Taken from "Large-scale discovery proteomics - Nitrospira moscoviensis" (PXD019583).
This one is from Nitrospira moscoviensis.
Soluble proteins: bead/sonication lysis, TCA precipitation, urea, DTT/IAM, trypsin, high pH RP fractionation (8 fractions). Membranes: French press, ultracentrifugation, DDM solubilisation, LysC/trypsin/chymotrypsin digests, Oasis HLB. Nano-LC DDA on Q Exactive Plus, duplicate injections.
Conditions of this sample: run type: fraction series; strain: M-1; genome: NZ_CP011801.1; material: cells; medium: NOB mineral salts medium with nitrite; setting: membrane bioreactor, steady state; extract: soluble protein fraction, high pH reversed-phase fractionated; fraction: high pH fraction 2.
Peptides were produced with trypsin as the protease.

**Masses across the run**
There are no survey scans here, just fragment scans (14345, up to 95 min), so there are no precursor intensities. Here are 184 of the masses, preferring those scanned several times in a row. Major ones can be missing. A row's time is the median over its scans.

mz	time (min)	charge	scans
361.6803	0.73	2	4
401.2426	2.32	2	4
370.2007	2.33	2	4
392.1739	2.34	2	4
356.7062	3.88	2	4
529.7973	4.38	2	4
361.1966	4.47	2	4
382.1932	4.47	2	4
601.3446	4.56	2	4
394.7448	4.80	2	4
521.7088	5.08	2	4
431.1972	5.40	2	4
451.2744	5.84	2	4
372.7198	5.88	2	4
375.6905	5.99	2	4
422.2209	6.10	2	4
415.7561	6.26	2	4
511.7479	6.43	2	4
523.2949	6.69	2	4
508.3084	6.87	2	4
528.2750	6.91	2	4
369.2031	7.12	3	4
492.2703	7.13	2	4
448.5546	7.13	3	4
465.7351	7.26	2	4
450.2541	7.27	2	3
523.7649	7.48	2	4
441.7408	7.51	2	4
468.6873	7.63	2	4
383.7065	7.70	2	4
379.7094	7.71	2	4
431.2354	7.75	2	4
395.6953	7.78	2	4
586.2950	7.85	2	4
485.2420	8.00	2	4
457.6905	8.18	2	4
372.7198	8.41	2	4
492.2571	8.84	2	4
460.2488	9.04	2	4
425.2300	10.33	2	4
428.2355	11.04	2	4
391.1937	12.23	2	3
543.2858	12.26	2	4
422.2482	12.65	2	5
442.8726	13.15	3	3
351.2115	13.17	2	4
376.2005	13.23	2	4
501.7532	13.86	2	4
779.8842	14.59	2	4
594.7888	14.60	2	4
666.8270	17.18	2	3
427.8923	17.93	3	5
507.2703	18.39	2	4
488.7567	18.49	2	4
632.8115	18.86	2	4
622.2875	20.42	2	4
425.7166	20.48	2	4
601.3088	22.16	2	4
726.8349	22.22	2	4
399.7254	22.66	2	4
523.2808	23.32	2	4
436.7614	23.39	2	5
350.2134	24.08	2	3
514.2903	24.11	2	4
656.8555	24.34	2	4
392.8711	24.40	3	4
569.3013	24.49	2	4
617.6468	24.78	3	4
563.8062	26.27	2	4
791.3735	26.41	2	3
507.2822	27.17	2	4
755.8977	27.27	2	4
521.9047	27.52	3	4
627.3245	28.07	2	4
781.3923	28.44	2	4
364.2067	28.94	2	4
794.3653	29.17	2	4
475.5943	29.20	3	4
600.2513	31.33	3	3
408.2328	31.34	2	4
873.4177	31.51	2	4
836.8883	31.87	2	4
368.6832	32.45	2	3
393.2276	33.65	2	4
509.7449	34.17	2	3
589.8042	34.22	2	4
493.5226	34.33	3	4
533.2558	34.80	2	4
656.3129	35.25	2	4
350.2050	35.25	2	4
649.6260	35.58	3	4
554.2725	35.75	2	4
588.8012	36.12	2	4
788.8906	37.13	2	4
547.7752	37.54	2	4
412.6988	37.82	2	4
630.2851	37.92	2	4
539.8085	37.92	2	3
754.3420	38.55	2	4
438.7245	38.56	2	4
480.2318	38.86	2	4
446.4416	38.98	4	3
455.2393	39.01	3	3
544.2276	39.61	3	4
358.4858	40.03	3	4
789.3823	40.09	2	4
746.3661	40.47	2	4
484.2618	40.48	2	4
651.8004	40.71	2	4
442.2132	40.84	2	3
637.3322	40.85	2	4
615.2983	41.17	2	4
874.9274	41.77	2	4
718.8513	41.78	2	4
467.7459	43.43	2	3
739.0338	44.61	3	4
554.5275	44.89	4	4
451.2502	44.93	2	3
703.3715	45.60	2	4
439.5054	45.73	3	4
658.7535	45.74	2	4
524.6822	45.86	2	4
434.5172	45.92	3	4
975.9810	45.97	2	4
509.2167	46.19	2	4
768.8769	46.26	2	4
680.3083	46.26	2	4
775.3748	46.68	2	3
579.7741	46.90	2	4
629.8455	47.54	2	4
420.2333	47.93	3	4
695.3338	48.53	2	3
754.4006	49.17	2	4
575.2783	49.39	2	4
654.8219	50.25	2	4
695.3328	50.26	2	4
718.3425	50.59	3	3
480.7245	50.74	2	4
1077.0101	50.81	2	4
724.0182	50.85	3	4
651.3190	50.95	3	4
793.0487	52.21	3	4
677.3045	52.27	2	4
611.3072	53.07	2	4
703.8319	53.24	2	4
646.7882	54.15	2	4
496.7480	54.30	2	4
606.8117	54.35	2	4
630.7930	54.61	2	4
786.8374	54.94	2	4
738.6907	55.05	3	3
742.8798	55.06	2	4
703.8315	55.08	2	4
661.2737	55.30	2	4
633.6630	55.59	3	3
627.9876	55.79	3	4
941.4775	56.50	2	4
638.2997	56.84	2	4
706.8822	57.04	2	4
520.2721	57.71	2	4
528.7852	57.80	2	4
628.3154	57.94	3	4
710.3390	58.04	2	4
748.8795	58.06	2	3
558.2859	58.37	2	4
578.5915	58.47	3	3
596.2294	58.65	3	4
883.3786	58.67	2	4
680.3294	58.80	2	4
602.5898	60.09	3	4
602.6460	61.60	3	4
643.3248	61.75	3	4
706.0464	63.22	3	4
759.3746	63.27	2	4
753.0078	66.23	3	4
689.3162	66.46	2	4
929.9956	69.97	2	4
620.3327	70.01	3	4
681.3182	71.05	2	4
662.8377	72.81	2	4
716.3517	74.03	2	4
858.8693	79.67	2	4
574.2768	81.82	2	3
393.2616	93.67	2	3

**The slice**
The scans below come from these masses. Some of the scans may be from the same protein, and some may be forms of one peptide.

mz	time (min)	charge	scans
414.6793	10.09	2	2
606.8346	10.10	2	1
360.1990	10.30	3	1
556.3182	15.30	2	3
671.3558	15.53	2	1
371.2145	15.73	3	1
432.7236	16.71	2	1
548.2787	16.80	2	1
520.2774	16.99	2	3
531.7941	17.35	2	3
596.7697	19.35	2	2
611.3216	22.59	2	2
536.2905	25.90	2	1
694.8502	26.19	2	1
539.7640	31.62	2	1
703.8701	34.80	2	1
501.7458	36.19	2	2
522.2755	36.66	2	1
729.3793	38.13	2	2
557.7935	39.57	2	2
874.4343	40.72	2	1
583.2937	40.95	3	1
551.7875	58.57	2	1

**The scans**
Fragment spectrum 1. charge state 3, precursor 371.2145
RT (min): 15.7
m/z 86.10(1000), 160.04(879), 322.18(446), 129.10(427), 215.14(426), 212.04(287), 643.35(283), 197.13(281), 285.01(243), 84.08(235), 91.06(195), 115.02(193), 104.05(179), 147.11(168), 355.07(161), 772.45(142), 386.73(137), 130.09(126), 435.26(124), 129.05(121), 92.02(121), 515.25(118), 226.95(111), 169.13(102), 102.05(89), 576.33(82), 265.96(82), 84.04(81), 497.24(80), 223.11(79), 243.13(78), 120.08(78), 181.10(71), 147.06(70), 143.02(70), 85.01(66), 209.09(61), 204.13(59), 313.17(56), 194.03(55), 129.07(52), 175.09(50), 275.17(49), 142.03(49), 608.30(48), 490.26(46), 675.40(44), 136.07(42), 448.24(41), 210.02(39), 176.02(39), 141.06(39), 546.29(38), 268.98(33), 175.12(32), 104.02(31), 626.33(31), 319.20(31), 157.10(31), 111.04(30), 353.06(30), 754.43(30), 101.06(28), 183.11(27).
Labelled peaks: y1 +K = 147.11 | y3 +AT = 319.20 | y4 +E = 448.24 | y5 +K = 576.33 | y6 +V = 675.40 | y7 +P = 772.45 | y7^2 = 386.73 | y8^2 +P = 435.26 | b2 +IE = 243.13 | y1-H2O = 129.10 | y1-NH3 = 130.09 | y7-H2O = 754.43 | b3-H2O = 322.18 | a2 = 215.14 | E-H2O immonium = 84.04 | K-NH3 immonium = 84.08 | L/I immonium = 86.10 | E immonium = 102.05
Candidates:
#1 IEPPVKEATK (prob. 99%)

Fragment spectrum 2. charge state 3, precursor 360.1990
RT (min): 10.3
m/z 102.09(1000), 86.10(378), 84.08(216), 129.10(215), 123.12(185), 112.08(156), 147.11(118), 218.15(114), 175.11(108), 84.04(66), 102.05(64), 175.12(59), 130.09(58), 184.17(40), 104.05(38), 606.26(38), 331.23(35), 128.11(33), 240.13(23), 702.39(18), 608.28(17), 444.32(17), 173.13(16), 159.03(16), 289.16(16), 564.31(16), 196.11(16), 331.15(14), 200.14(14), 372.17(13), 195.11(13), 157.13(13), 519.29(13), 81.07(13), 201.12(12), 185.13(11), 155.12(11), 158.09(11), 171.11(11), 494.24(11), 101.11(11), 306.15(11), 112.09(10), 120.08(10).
Labelled peaks: y1 +K = 147.11 | y2 +A = 218.15 | y3 +I = 331.23 | y4 +L = 444.32 | y1-H2O = 129.10 | y1-NH3 = 130.09 | y2-H2O = 200.14 | y2-NH3 = 201.12 | int(EEL) = 372.17 | E-H2O immonium = 84.04 | K-NH3 immonium = 84.08 | L/I immonium = 86.10 | K immonium = 101.11 | E immonium = 102.05 | M immonium = 104.05
Candidates:
#1 M(ox)TKEELIAK (prob. 90%)

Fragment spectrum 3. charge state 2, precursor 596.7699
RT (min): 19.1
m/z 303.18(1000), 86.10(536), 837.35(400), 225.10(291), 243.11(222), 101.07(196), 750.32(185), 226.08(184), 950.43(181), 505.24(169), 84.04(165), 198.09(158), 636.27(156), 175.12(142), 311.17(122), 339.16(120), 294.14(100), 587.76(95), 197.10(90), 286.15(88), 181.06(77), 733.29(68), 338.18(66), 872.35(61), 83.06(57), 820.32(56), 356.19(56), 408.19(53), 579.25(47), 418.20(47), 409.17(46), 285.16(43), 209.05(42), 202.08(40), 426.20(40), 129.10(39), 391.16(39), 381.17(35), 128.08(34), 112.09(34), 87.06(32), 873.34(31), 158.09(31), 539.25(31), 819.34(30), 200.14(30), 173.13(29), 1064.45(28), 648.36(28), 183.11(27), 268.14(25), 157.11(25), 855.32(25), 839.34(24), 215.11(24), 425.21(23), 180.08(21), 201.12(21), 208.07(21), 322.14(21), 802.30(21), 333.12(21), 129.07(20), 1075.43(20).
Labelled peaks: y1 +R = 175.12 | y2 +Q = 303.18 | y3 +D = 418.20 | y4 +S = 505.24 | y5 +M = 636.27 | y6 +N = 750.32 | y7 +S = 837.35 | y8 +L = 950.43 | b2 +QN = 243.11 | b3 +L = 356.19 | y1-H2O = 157.11 | y1-NH3 = 158.09 | y2-H2O = 285.16 | y2-NH3 = 286.15 | y6-NH3 = 733.29 | y7-H2O = 819.34 | y7-NH3 = 820.32 | b2-H2O = 225.10 | b2-NH3 = 226.08 | b3-H2O = 338.18 | b3-NH3 = 339.16 | b4-H2O = 425.21 | b4-NH3 = 426.20 | b5-H2O = 539.25 | b8-H2O = 872.35 | a1 = 101.07 | a2 = 215.11 | precursor-H2O^2 = 587.76 | int(LS-CO) = 173.13 | int(LS-H2O) = 183.11 | int(LS) = 201.12 | int(SN) = 202.08 | int(SNM) = 333.12 | Q-NH3 immonium = 84.04 | L/I immonium = 86.10 | N immonium = 87.06 | R-NH3 immonium = 112.09
Candidates:
#1 QNLSNMSDQR (prob. 99%)

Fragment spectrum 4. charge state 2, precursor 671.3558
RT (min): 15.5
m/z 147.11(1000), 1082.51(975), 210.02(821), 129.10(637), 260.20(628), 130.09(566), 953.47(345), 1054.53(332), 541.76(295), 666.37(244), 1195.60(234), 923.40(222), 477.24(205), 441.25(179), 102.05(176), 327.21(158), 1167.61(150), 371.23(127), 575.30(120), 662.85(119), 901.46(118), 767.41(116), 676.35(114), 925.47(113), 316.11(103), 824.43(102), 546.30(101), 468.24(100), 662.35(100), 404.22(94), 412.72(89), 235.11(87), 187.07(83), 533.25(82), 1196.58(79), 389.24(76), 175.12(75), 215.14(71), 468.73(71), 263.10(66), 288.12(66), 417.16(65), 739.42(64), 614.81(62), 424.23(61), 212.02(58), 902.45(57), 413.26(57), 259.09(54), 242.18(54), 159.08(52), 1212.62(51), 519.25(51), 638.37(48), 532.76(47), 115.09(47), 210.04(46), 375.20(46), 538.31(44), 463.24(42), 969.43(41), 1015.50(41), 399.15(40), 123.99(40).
Labelled peaks: y1 +K = 147.11 | y2 +I = 260.20 | y3 +E = 389.24 | y5 +GE = 575.30 | y6 +T = 676.35 | y8 +PQ = 901.46 | y9 +N = 1015.50 | y11^2 +GR = 614.81 | b3 +IGR = 327.21 | b4 +N = 441.25 | b5 +P = 538.31 | b6 +Q = 666.37 | b7 +T = 767.41 | b8 +G = 824.43 | b8^2 = 412.72 | b9 +E = 953.47 | b9^2 = 477.24 | b10 +E = 1082.51 | b10^2 = 541.76 | b11 +I = 1195.60 | y1-H2O = 129.10 | y1-NH3 = 130.09 | y2-H2O = 242.18 | y3-H2O = 371.23 | b4-NH3 = 424.23 | b7-H2O^2 = 375.20 | b9-H2O^2 = 468.24 | b9-NH3^2 = 468.73 | b10-H2O^2 = 532.76 | b10-NH3^2 = 533.25 | a4 = 413.26 | a6 = 638.37 | a7 = 739.42 | a9 = 925.47 | a10 = 1054.53 | a11 = 1167.61 | precursor-H2O^2 = 662.35 | precursor-NH3^2 = 662.85 | int(TG) = 159.08 | int(GE) = 187.07 | int(EE) = 259.09 | int(TGE) = 288.12 | int(GEE) = 316.11 | int(TGEE) = 417.16 | E immonium = 102.05
Candidates:
#1 IGRNPQTGEEIK (prob. 99%)

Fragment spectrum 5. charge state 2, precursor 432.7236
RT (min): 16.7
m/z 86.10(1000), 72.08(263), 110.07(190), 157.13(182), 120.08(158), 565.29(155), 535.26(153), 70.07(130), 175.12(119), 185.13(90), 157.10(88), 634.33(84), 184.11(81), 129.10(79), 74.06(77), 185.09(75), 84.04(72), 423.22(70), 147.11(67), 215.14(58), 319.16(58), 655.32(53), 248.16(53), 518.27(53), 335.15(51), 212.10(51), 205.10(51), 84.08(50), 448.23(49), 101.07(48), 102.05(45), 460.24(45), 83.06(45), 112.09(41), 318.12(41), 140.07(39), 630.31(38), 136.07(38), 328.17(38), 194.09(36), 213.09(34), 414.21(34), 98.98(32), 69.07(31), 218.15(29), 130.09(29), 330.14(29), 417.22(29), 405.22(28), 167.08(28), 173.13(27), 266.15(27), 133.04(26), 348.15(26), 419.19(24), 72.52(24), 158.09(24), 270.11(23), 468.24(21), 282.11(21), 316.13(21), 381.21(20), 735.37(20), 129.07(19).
Labelled peaks: y1 +K = 147.11 | y2 +A = 218.15 | y3 +Y = 381.21 | y4 +S = 468.24 | y5 +P = 565.29 | b2 +LA = 185.13 | y1-H2O = 129.10 | y1-NH3 = 130.09 | a2 = 157.13 | int(PSY-H2O) = 330.14 | int(PSY) = 348.15 | int(PSYA) = 419.19 | P immonium = 70.07 | K-NH3 immonium = 84.08 | L/I immonium = 86.10 | Y immonium = 136.07
Candidates:
#1 LADPSYAK (prob. 99%)

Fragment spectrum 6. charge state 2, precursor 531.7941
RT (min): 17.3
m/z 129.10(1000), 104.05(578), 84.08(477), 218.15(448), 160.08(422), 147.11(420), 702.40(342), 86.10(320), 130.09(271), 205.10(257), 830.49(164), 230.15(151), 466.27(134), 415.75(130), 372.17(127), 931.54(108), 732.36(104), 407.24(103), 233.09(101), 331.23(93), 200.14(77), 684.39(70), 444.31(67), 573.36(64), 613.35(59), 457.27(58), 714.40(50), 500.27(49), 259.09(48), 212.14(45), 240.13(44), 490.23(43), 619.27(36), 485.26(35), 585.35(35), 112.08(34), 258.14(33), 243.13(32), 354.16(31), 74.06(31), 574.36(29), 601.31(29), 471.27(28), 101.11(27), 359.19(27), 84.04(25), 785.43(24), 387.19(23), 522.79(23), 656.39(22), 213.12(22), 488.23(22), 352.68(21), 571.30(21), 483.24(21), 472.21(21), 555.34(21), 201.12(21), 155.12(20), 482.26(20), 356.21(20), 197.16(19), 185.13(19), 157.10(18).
Compared with scan 2, this peptide measures about 16.00 Da lighter. Recurring here: that scan's y1, y2, y3 and y4.
Labelled peaks: y1 +K = 147.11 | y2 +A = 218.15 | y3 +I = 331.23 | y4 +L = 444.31 | y5 +E = 573.36 | y6 +E = 702.40 | y7 +K = 830.49 | y7^2 = 415.75 | y8 +T = 931.54 | y8^2 = 466.27 | b2 +MT = 233.09 | b4 +KE = 490.23 | b5 +E = 619.27 | b6 +L = 732.36 | y1-H2O = 129.10 | y1-NH3 = 130.09 | y2-H2O = 200.14 | y2-NH3 = 201.12 | y5-H2O = 555.34 | y6-H2O = 684.39 | y7-NH3^2 = 407.24 | y8-H2O^2 = 457.27 | b4-H2O = 472.21 | a2 = 205.10 | precursor-H2O^2 = 522.79 | int(IA) = 185.13 | int(TK-H2O) = 212.14 | int(TK) = 230.15 | int(KE-H2O) = 240.13 | int(EL) = 243.13 | int(KE) = 258.14 | int(EE) = 259.09 | int(EEL-H2O) = 354.16 | int(ELI) = 356.21 | int(TKE) = 359.19 | int(EEL) = 372.17 | int(KEE) = 387.19 | int(EELI) = 485.26 | int(TKEE) = 488.23 | int(KEEL) = 500.27 | T immonium = 74.06 | E-H2O immonium = 84.04 | K-NH3 immonium = 84.08 | L/I immonium = 86.10 | K immonium = 101.11 | M immonium = 104.05
Candidates:
#1 MTKEELIAK (prob. 99%)

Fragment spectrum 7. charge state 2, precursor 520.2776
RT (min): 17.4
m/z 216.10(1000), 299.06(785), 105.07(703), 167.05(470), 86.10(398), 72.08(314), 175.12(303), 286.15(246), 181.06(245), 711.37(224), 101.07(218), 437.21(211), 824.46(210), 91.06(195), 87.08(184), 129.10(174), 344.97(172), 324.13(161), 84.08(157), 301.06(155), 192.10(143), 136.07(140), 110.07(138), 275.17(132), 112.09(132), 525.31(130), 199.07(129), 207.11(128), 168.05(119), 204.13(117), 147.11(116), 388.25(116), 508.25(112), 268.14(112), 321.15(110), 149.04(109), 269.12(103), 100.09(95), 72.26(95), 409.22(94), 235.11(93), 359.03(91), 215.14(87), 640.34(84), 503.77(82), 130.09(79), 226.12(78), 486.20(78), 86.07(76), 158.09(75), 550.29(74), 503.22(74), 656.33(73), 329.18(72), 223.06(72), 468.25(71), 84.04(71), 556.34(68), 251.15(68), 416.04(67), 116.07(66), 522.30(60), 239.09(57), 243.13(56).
Labelled peaks: y1 +K = 147.11 | y2 +G = 204.13 | y3 +A = 275.17 | y4 +L = 388.25 | y5 +H = 525.31 | y6 +D = 640.34 | y7 +A = 711.37 | y8 +I = 824.46 | b2 +SQ = 216.10 | b3 +I = 329.18 | y1-H2O = 129.10 | y1-NH3 = 130.09 | y9-NH3^2 = 468.25 | b2-NH3 = 199.07 | int(ADH) = 324.13 | int(IADH) = 437.21 | Q-NH3 immonium = 84.04 | K-NH3 immonium = 84.08 | L/I immonium = 86.10 | Q immonium = 101.07 | H immonium = 110.07
Candidates:
#1 SQIADHLAGK (prob. 99%)

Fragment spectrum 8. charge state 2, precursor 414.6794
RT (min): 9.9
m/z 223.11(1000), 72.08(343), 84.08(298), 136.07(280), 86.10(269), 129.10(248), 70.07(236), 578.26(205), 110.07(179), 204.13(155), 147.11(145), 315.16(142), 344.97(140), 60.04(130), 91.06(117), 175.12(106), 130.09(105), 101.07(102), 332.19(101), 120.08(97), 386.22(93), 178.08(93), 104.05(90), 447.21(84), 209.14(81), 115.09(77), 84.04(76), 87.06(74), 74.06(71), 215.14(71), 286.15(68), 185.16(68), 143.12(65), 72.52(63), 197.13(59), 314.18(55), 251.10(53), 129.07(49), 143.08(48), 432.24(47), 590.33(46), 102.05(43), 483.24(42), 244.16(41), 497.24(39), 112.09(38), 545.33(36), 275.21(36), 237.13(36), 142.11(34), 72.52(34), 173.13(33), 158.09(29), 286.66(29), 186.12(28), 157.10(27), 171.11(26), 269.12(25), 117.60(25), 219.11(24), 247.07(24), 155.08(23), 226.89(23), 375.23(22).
Labelled peaks: y1 +K = 147.11 | y2 +G = 204.13 | y3 +Q = 332.19 | y4 +D = 447.21 | y5 +M = 578.26 | b2 +SY = 251.10 | y1-H2O = 129.10 | y1-NH3 = 130.09 | y2-H2O = 186.12 | y3-H2O = 314.18 | y3-NH3 = 315.16 | a1 = 60.04 | a2 = 223.11 | Q-NH3 immonium = 84.04 | K-NH3 immonium = 84.08 | Q immonium = 101.07 | M immonium = 104.05 | Y immonium = 136.07
Candidates:
#1 SYMDQGK (prob. 99%)

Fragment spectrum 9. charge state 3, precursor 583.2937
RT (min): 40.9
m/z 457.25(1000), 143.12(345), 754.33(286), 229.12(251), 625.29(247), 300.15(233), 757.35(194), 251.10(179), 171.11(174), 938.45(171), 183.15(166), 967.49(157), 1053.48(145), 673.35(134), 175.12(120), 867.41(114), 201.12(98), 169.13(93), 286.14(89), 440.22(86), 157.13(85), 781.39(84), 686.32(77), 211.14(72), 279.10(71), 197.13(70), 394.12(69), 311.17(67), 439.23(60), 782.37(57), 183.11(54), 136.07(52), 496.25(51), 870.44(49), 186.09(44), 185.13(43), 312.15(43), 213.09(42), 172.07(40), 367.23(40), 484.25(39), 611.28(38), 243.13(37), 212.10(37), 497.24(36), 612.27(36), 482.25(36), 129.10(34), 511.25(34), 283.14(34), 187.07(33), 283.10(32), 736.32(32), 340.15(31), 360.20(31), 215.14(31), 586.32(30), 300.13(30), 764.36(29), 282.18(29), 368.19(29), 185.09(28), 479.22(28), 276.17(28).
Labelled peaks: y1 +R = 175.12 | y3 +GQ = 360.20 | y4 +P = 457.25 | y6 +ND = 686.32 | y7 +A = 757.35 | y8 +L = 870.44 | y9 +P = 967.49 | y9^2 = 484.25 | b2 +AV = 171.11 | b3 +D = 286.14 | b5 +PV = 482.25 | b8 +NGQ = 781.39 | y4-NH3 = 440.22 | y12-NH3^2 = 625.29 | b8-NH3 = 764.36 | a2 = 143.12 | int(LA-CO) = 157.13 | int(PV-CO) = 169.13 | int(NG) = 172.07 | int(PL-CO) = 183.15 | int(DP-CO) = 185.09 | int(LA) = 185.13 | int(GQ) = 186.09 | int(PV) = 197.13 | int(PL) = 211.14 | int(DP) = 213.09 | int(PLA) = 282.18 | int(GQP) = 283.14 | int(NGQ) = 300.13 | int(PVN) = 311.17 | int(VDP) = 312.15 | int(PVNG) = 368.19 | int(PVNGQ) = 496.25 | int(PLAND) = 511.25
Candidates:
#1 AVDPVNGQPLANDPGQR (prob. 99%)
Likely co-fragmented peptide: IDALEGEYTR (2+), giving b2 = 229.12 | y2 = 276.17 | b3 = 300.15 | y3 = 439.23 | y6 = 754.33 | y7 = 867.41 | y8 = 938.45 | y9 = 1053.48

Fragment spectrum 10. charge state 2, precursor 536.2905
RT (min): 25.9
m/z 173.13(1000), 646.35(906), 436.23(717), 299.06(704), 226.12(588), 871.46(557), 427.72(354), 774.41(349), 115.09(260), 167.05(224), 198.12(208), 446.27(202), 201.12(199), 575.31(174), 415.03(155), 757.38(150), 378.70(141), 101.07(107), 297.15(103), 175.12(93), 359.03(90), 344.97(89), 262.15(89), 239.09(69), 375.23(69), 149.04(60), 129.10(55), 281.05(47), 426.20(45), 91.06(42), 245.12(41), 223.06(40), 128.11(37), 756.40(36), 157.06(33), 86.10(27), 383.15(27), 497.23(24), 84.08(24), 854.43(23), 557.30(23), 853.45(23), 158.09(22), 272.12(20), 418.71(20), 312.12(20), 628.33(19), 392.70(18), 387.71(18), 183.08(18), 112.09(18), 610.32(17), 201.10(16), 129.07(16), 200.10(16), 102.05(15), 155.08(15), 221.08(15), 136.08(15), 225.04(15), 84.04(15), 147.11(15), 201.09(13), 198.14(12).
Labelled peaks: y1 +R = 175.12 | y2 +S = 262.15 | y3 +L = 375.23 | y4 +A = 446.27 | y5 +E = 575.31 | y6 +A = 646.35 | y7 +Q = 774.41 | y7^2 = 387.71 | y8 +P = 871.46 | y8^2 = 436.23 | b2 +TV = 201.12 | y1-NH3 = 158.09 | y2-NH3 = 245.12 | y5-H2O = 557.30 | y6-H2O = 628.33 | y7-H2O = 756.40 | y7-NH3 = 757.38 | y7-H2O^2 = 378.70 | y8-H2O = 853.45 | y8-NH3 = 854.43 | y8-NH3^2 = 427.72 | a2 = 173.13 | int(AE-H2O) = 183.08 | int(PQ-CO) = 198.12 | int(QA) = 200.10 | int(AE) = 201.09 | int(PQ) = 226.12 | int(AEA) = 272.12 | int(PQA) = 297.15 | int(PQAE) = 426.20 | int(PQAEA) = 497.23 | int(PQAEAL) = 610.32 | E-H2O immonium = 84.04 | L/I immonium = 86.10 | Q immonium = 101.07 | E immonium = 102.05 | R-NH3 immonium = 112.09
Candidates:
#1 TVPQAEALSR (prob. 99%)

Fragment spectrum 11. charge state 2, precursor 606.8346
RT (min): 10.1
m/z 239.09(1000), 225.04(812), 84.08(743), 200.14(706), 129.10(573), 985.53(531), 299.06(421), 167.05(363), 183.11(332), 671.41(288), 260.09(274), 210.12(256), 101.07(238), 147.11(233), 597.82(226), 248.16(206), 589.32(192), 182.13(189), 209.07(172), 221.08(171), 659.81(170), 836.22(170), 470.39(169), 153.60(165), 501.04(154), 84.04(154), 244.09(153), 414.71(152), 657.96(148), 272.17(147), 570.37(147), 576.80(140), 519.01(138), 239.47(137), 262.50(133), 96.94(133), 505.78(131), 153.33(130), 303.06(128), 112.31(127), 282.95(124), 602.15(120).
Labelled peaks: y1 +K = 147.11 | y5 = 570.37 | y6 +T = 671.41 | y9 +ANE = 985.53 | y1-H2O = 129.10 | b2-H2O = 210.12 | a1 = 101.07 | a2 = 200.14 | precursor-H2O^2 = 597.82 | E-H2O immonium = 84.04 | K-NH3 immonium = 84.08
Candidates:
#1 QVANETGRPLK (prob. 90%)

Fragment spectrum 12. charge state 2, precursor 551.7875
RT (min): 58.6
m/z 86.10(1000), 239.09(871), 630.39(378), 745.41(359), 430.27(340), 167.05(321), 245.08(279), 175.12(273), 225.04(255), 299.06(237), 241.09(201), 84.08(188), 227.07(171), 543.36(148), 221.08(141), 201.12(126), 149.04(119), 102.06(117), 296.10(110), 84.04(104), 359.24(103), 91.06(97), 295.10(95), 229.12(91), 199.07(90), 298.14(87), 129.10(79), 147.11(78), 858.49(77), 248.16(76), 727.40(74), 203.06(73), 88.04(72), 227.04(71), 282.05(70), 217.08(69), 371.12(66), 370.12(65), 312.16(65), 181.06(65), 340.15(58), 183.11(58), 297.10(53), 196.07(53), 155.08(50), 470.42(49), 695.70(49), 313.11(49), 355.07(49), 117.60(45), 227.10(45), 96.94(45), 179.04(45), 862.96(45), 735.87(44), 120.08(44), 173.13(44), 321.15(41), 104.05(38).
Labelled peaks: y1 +R = 175.12 | y3 +AI = 359.24 | y4 +A = 430.27 | y5 +L = 543.36 | y6 +S = 630.39 | y7 +D = 745.41 | b2 +ED = 245.08 | y7-H2O = 727.40 | b2-H2O = 227.07 | b3-H2O = 340.15 | a1 = 102.06 | a2 = 217.08 | int(SL-H2O) = 183.11 | int(SL) = 201.12 | int(DS) = 203.06 | int(DL) = 229.12 | E-H2O immonium = 84.04 | L/I immonium = 86.10 | D immonium = 88.04
Candidates:
#1 EDLDSLAAIR (prob. 99%)

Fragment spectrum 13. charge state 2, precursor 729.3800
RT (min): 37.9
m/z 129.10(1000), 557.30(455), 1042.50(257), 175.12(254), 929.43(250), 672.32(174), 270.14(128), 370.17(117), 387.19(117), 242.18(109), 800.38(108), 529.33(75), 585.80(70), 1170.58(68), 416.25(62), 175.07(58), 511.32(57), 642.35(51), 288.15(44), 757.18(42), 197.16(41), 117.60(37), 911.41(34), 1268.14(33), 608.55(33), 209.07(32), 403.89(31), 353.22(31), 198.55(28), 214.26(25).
Labelled peaks: y1 +R = 175.12 | y3 +PD = 387.19 | y5 +GL = 557.30 | y6 +N(deam) = 672.32 | y7 +Q = 800.38 | y8 +E = 929.43 | y9 +I = 1042.50 | y10 +K = 1170.58 | y10^2 = 585.80 | y11^2 +L = 642.35 | b2 +SS = 175.07 | b3 +L = 288.15 | b4 +K = 416.25 | b5 +I = 529.33 | y3-NH3 = 370.17 | y8-H2O = 911.41 | b3-H2O = 270.14 | b5-H2O = 511.32 | int(LK) = 242.18
Candidates:
#1 SSLKIEQN(deam)GLPDR (prob. 99%)

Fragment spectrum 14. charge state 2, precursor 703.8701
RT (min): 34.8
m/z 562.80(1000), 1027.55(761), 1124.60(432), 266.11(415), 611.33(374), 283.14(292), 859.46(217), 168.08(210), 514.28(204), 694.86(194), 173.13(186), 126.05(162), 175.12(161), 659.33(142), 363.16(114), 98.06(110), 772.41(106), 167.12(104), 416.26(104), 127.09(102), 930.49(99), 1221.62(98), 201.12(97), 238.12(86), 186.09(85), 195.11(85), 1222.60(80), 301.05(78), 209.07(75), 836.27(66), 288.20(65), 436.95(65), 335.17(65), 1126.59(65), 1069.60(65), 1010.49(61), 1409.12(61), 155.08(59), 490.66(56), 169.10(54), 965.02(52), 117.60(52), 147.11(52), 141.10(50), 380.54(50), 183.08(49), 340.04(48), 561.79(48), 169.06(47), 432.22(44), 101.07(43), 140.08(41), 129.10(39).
Labelled peaks: y1 +R = 175.12 | y2 +I = 288.20 | y3 +Q = 416.26 | y5 +NE = 659.33 | y7 +SI = 859.46 | y8 +A = 930.49 | y9 +P = 1027.55 | y9^2 = 514.28 | y10 +P = 1124.60 | y10^2 = 562.80 | y11^2 +P = 611.33 | b2 +QG = 186.09 | b3 +P = 283.14 | b2-H2O = 168.08 | b2-NH3 = 169.06 | b3-NH3 = 266.11 | b4-NH3 = 363.16 | a1 = 101.07 | precursor-H2O^2 = 694.86 | int(GP-CO) = 127.09 | int(PA-CO) = 141.10 | int(GP) = 155.08 | int(PP-CO) = 167.12 | int(PA) = 169.10 | int(SI-CO) = 173.13 | int(PP) = 195.11 | int(SI) = 201.12
Candidates:
#1 QGPPPASINEQIR (prob. 99%)

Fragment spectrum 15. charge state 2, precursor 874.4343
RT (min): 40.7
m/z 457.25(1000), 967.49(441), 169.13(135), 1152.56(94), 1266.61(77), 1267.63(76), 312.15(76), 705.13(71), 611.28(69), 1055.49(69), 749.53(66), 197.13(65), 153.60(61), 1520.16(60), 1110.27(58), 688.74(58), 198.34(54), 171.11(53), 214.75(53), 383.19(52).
The same neutral mass as scan 9, at another charge and at about the same time. The peaks in common include scan 9's b2, y4 and y9.
Labelled peaks: y4 = 457.25 | y9 = 967.49 | y11 +GQ = 1152.56 | y12 +N = 1266.61 | b2 +AV = 171.11 | b4 +DP = 383.19 | int(PV-CO) = 169.13 | int(PV) = 197.13 | int(VDP) = 312.15
Candidates:
#1 AVDPVNGQPLANDPGQR (prob. 90%)

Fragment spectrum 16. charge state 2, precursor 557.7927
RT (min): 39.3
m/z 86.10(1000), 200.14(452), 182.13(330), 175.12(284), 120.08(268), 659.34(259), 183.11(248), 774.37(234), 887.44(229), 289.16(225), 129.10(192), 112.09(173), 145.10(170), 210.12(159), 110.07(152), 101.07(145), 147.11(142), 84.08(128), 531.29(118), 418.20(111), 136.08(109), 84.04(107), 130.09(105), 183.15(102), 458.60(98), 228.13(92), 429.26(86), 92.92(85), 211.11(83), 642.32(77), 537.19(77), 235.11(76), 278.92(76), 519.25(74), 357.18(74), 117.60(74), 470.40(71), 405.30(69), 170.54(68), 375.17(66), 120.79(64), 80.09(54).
Labelled peaks: y1 +R = 175.12 | y2 +N = 289.16 | y3 +E = 418.20 | y4 +L = 531.29 | y5 +Q = 659.34 | y6 +D = 774.37 | y7 +L = 887.44 | b2 +QV = 228.13 | y5-NH3 = 642.32 | b2-H2O = 210.12 | b2-NH3 = 211.11 | a1 = 101.07 | a2 = 200.14 | E-H2O immonium = 84.04 | L/I immonium = 86.10 | R-NH3 immonium = 112.09
Candidates:
#1 QVLDQLENR (prob. 99%)

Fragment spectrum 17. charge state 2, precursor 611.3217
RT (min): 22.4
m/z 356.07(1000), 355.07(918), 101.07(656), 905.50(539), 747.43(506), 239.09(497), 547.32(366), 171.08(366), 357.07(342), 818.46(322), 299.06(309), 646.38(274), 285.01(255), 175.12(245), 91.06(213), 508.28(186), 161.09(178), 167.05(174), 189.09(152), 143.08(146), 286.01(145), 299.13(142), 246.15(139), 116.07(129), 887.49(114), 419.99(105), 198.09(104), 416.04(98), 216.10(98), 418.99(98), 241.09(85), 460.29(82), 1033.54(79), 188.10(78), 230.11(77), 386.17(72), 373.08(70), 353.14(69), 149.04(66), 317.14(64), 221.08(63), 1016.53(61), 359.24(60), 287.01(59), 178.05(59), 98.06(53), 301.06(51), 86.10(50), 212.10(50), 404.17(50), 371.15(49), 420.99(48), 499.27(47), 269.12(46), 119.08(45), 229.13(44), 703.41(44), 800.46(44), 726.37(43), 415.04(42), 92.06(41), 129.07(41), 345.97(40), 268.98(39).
Labelled peaks: y1 +R = 175.12 | y2 +A = 246.15 | y3 +I = 359.24 | y4 +T = 460.29 | y5 +S = 547.32 | y6 +V = 646.38 | y7 +T = 747.43 | y8 +A = 818.46 | y9 +S = 905.50 | b2 +ST = 189.09 | b3 +Q = 317.14 | b4 +S = 404.17 | y2-NH3 = 229.13 | y8-H2O = 800.46 | y9-H2O = 887.49 | y10-NH3 = 1016.53 | y10-H2O^2 = 508.28 | b2-H2O = 171.08 | b3-H2O = 299.13 | b4-H2O = 386.17 | a2 = 161.09 | L/I immonium = 86.10 | Q immonium = 101.07
Candidates:
#1 STQSATVSTIAR (prob. 99%)

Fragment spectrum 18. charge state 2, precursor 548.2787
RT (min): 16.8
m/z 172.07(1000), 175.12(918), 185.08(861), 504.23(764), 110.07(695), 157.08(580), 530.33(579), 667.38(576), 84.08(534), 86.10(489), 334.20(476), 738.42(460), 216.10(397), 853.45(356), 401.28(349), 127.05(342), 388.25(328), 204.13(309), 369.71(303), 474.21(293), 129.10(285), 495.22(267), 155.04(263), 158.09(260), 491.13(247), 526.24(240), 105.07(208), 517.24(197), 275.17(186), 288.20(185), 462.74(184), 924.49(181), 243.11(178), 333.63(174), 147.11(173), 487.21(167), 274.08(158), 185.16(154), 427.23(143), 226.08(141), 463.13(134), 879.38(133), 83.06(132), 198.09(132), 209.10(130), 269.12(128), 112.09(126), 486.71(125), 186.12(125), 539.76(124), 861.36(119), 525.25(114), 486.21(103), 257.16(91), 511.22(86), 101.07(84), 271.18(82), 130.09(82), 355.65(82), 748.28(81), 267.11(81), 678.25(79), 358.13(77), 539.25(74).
Labelled peaks: y1 +R = 175.12 | y2 +L = 288.20 | y3 +I = 401.28 | y4 +E = 530.33 | y5 +H = 667.38 | y5^2 = 334.20 | y6 +A = 738.42 | y6^2 = 369.71 | y7 +D = 853.45 | y7^2 = 427.23 | y8 +A = 924.49 | y8^2 = 462.74 | b2 +GN = 172.07 | b3 +A = 243.11 | b4 +D = 358.13 | y1-NH3 = 158.09 | y2-NH3 = 271.18 | b2-NH3 = 155.04 | b3-NH3 = 226.08 | b7-NH3 = 678.25 | precursor-NH3^2 = 539.76 | int(AH) = 209.10 | int(HE) = 267.11 | L/I immonium = 86.10 | H immonium = 110.07 | R-NH3 immonium = 112.09
Candidates:
#1 GNADAHEILR (prob. 99%)

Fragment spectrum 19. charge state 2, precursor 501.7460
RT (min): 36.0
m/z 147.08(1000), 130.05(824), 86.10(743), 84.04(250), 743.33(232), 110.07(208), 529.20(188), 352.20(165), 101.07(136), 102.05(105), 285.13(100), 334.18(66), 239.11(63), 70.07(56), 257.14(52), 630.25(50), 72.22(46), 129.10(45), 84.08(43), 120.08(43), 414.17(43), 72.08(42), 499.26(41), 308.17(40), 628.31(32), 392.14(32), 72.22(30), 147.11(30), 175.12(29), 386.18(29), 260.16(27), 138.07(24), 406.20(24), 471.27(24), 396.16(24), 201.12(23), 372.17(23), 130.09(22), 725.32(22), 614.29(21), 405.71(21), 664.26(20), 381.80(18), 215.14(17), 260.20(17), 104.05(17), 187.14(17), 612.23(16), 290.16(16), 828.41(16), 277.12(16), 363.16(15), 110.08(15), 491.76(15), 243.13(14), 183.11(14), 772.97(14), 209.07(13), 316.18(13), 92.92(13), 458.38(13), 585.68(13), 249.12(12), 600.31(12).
Labelled peaks: y1 +Q = 147.08 | y2 +I = 260.16 | b2 +LT = 215.14 | b3 +H = 352.20 | b4 +F = 499.26 | b5 +E = 628.31 | b6 +D = 743.33 | b6^2 = 372.17 | y1-NH3 = 130.05 | y2-NH3 = 243.13 | b3-H2O = 334.18 | b6-H2O = 725.32 | b6-H2O^2 = 363.16 | a2 = 187.14 | a4 = 471.27 | int(TH) = 239.11 | int(FE-CO) = 249.12 | int(HF-CO) = 257.14 | int(FE) = 277.12 | int(HF) = 285.13 | int(THF) = 386.18 | int(FED) = 392.14 | int(HFE-H2O) = 396.16 | int(HFE) = 414.17 | int(HFED) = 529.20 | E-H2O immonium = 84.04 | L/I immonium = 86.10 | Q immonium = 101.07 | E immonium = 102.05 | H immonium = 110.07 | F immonium = 120.08
Candidates:
#1 LTHFEDIQ (prob. 99%)

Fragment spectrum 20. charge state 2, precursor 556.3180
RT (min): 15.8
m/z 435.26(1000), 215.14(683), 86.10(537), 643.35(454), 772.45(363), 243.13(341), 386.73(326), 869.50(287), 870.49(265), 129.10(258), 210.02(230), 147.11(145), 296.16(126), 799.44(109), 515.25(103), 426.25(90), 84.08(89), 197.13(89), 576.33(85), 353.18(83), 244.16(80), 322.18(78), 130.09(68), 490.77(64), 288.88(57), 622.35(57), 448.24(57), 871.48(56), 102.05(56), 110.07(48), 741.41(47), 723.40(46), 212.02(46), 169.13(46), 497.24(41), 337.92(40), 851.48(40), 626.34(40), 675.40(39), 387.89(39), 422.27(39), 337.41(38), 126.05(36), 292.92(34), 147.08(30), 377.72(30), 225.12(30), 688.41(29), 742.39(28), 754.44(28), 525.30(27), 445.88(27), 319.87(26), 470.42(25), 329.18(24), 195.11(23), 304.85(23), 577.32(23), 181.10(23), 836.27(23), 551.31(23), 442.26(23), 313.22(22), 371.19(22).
Same neutral mass as scan 1, in a different charge state and at about the same time. Shared peaks include scan 1's b2, y1, y4, y5, y6, y7, y7^2 and y8^2.
Labelled peaks: y1 +K = 147.11 | y4 +EAT = 448.24 | y5 +K = 576.33 | y6 +V = 675.40 | y7 +P = 772.45 | y7^2 = 386.73 | y8 +P = 869.50 | y8^2 = 435.26 | b2 +IE = 243.13 | y1-H2O = 129.10 | y1-NH3 = 130.09 | y7-H2O = 754.44 | y7-H2O^2 = 377.72 | y8-H2O^2 = 426.25 | y9-H2O^2 = 490.77 | b2-H2O = 225.12 | b3-H2O = 322.18 | a2 = 215.14 | int(PV-CO) = 169.13 | int(PP) = 195.11 | int(PV) = 197.13 | int(KEA) = 329.18 | int(PPVK) = 422.27 | int(PVKEA) = 525.30 | int(PPVKE) = 551.31 | int(PPVKEA) = 622.35 | K-NH3 immonium = 84.08 | L/I immonium = 86.10 | E immonium = 102.05
Candidates:
#1 IEPPVKEATK (prob. 99%)

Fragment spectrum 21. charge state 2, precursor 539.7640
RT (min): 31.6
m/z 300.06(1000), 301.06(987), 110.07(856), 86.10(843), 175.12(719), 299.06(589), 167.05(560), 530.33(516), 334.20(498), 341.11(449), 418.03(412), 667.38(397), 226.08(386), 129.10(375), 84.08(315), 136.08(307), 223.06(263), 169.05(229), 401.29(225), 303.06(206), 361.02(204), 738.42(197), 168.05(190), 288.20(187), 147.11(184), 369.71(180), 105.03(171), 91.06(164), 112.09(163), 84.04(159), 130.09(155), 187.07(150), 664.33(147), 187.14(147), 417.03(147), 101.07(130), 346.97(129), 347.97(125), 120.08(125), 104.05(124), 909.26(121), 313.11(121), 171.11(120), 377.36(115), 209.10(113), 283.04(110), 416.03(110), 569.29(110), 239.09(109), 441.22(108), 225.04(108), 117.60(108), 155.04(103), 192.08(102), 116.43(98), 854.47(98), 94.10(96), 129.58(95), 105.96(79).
Compared with scan 18, the neutral mass is about 17.03 Da lighter. Shared peaks include scan 18's y1, y2, y3, y4, y5, y5^2, y6 and y6^2. Moved by the same mass: that scan's b2 to 155.04, b3 to 226.08, b4 to 341.11.
Labelled peaks: y1 +R = 175.12 | y2 +L = 288.20 | y3 +I = 401.29 | y4 +E = 530.33 | y5 +H = 667.38 | y5^2 = 334.20 | y6 +A = 738.42 | y6^2 = 369.71 | b2 +GN(-nh3) = 155.04 | b3 +A = 226.08 | b4 +D = 341.11 | a4 = 313.11 | E-H2O immonium = 84.04 | L/I immonium = 86.10 | H immonium = 110.07 | R-NH3 immonium = 112.09
Candidates:
#1 GN(-nh3)ADAHEILR (prob. 70%)

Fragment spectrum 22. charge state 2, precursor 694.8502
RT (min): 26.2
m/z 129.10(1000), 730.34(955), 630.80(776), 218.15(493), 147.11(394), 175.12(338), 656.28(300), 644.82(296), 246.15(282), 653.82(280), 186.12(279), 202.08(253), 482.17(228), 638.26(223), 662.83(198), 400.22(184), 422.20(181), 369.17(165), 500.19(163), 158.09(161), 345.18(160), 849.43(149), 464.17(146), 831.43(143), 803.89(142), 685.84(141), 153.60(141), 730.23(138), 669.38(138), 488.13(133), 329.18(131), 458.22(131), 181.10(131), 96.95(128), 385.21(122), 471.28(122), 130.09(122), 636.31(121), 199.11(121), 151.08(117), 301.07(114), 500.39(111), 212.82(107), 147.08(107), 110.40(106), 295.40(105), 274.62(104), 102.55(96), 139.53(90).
Labelled peaks: -
Candidates: no confident match

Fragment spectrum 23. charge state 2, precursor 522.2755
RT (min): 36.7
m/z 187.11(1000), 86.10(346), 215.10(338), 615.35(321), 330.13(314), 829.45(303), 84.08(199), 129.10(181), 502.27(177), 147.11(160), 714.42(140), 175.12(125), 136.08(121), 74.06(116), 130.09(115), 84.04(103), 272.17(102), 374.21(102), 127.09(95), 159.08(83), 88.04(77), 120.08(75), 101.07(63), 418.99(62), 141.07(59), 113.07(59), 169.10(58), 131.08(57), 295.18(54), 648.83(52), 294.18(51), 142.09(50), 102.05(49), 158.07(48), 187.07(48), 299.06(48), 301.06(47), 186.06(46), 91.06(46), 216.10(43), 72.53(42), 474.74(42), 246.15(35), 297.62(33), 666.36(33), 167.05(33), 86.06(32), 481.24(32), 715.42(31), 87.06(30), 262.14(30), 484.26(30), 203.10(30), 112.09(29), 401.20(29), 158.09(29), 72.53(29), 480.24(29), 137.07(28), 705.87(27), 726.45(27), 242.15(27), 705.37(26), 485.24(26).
Labelled peaks: y1 +R = 175.12 | y2 +A = 246.15 | y3 +Q = 374.21 | y4 +Q = 502.27 | y5 +L = 615.35 | y6 +V = 714.42 | y7 +D = 829.45 | b2 +DV = 215.10 | b3 +D = 330.13 | y1-NH3 = 158.09 | y4-H2O = 484.26 | y4-NH3 = 485.24 | a1 = 88.04 | a2 = 187.11 | int(LQ) = 242.15 | Q-NH3 immonium = 84.04 | L/I immonium = 86.10 | Q immonium = 101.07 | R-NH3 immonium = 112.09
Candidates:
#1 DVDVLQQAR (prob. 99%)

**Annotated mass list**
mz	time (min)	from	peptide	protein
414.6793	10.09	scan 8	SYMDQGK	adk
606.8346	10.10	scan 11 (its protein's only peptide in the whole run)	QVANETGRPLK	Putative nickel insertion protein (A0A0K2G7U4) (rests on one peptide)
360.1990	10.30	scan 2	M(ox)TKEELIAK	hupB
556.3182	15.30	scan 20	IEPPVKEATK	Uncharacterized protein (A0A0K2GHH2)
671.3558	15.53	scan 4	IGRNPQTGEEIK	hupB
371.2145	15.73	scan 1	IEPPVKEATK	Uncharacterized protein (A0A0K2GHH2)
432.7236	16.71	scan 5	LADPSYAK	adk
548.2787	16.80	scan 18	GNADAHEILR	Polymerase nucleotidyl transferase domain-containing protein (A0A0K2GAX1)
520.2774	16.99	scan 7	SQIADHLAGK	hupB
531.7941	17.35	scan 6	MTKEELIAK	hupB
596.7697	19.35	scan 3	QNLSNMSDQR	Uncharacterized protein (A0A0K2GHH2)
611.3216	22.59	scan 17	STQSATVSTIAR	Transcriptional regulator, MarR family (A0A0K2GGW6)
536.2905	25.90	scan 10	TVPQAEALSR	adk
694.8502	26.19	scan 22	unlabelled	-
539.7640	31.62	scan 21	GN(-nh3)ADAHEILR (uncertain)	Polymerase nucleotidyl transferase domain-containing protein (A0A0K2GAX1), if the peptide is right
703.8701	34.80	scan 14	QGPPPASINEQIR	Polymerase nucleotidyl transferase domain-containing protein (A0A0K2GAX1)
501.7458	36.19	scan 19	LTHFEDIQ	Putative Carbohydrate/purine kinase, PfkB family (A0A0K2GGL4)
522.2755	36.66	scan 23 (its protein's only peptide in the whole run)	DVDVLQQAR	recG (rests on one peptide)
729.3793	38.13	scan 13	SSLKIEQN(deam)GLPDR	Transcriptional regulator, MarR family (A0A0K2GGW6)
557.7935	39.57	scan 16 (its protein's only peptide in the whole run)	QVLDQLENR	IrrE N-terminal-like domain-containing protein (A0A0K2GEG0) (rests on one peptide)
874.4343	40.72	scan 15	AVDPVNGQPLANDPGQR	Uncharacterized protein (A0A0K2GHH2)
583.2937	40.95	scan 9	AVDPVNGQPLANDPGQR	Uncharacterized protein (A0A0K2GHH2)
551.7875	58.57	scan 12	EDLDSLAAIR	Dipeptide epimerase (A0A0K2G907)

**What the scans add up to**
- Scans 1, 3, 9, 15 and 20: 3 peptides of Uncharacterized protein (NITMOv2_3924, A0A0K2GHH2). These scans cover residues 39-55, 76-85 and 105-114 of its 120 residues.
- Scans 4 and 7: 2 peptides of Viral histone-like protein (hupB, A0A0K2GIF8). These scans cover residues 8-17 and 61-72 of its 96 residues.
- Scans 5, 8 and 10: 3 peptides of Adenylate kinase (adk, A0A0K2G9N7). These scans cover residues 51-57, 72-79 and 89-98 of its 218 residues.
- Scans 13 and 17: 2 peptides of Transcriptional regulator, MarR family (NITMOv2_3818, A0A0K2GGW6). These scans cover residues 3-15 and 55-66 of its 220 residues.
- Scans 14 and 18: 2 peptides of Polymerase nucleotidyl transferase domain-containing protein (NITMOv2_1696, A0A0K2GAX1). These scans cover residues 83-92 and 148-160 of its 260 residues. Scan 21 may belong here too.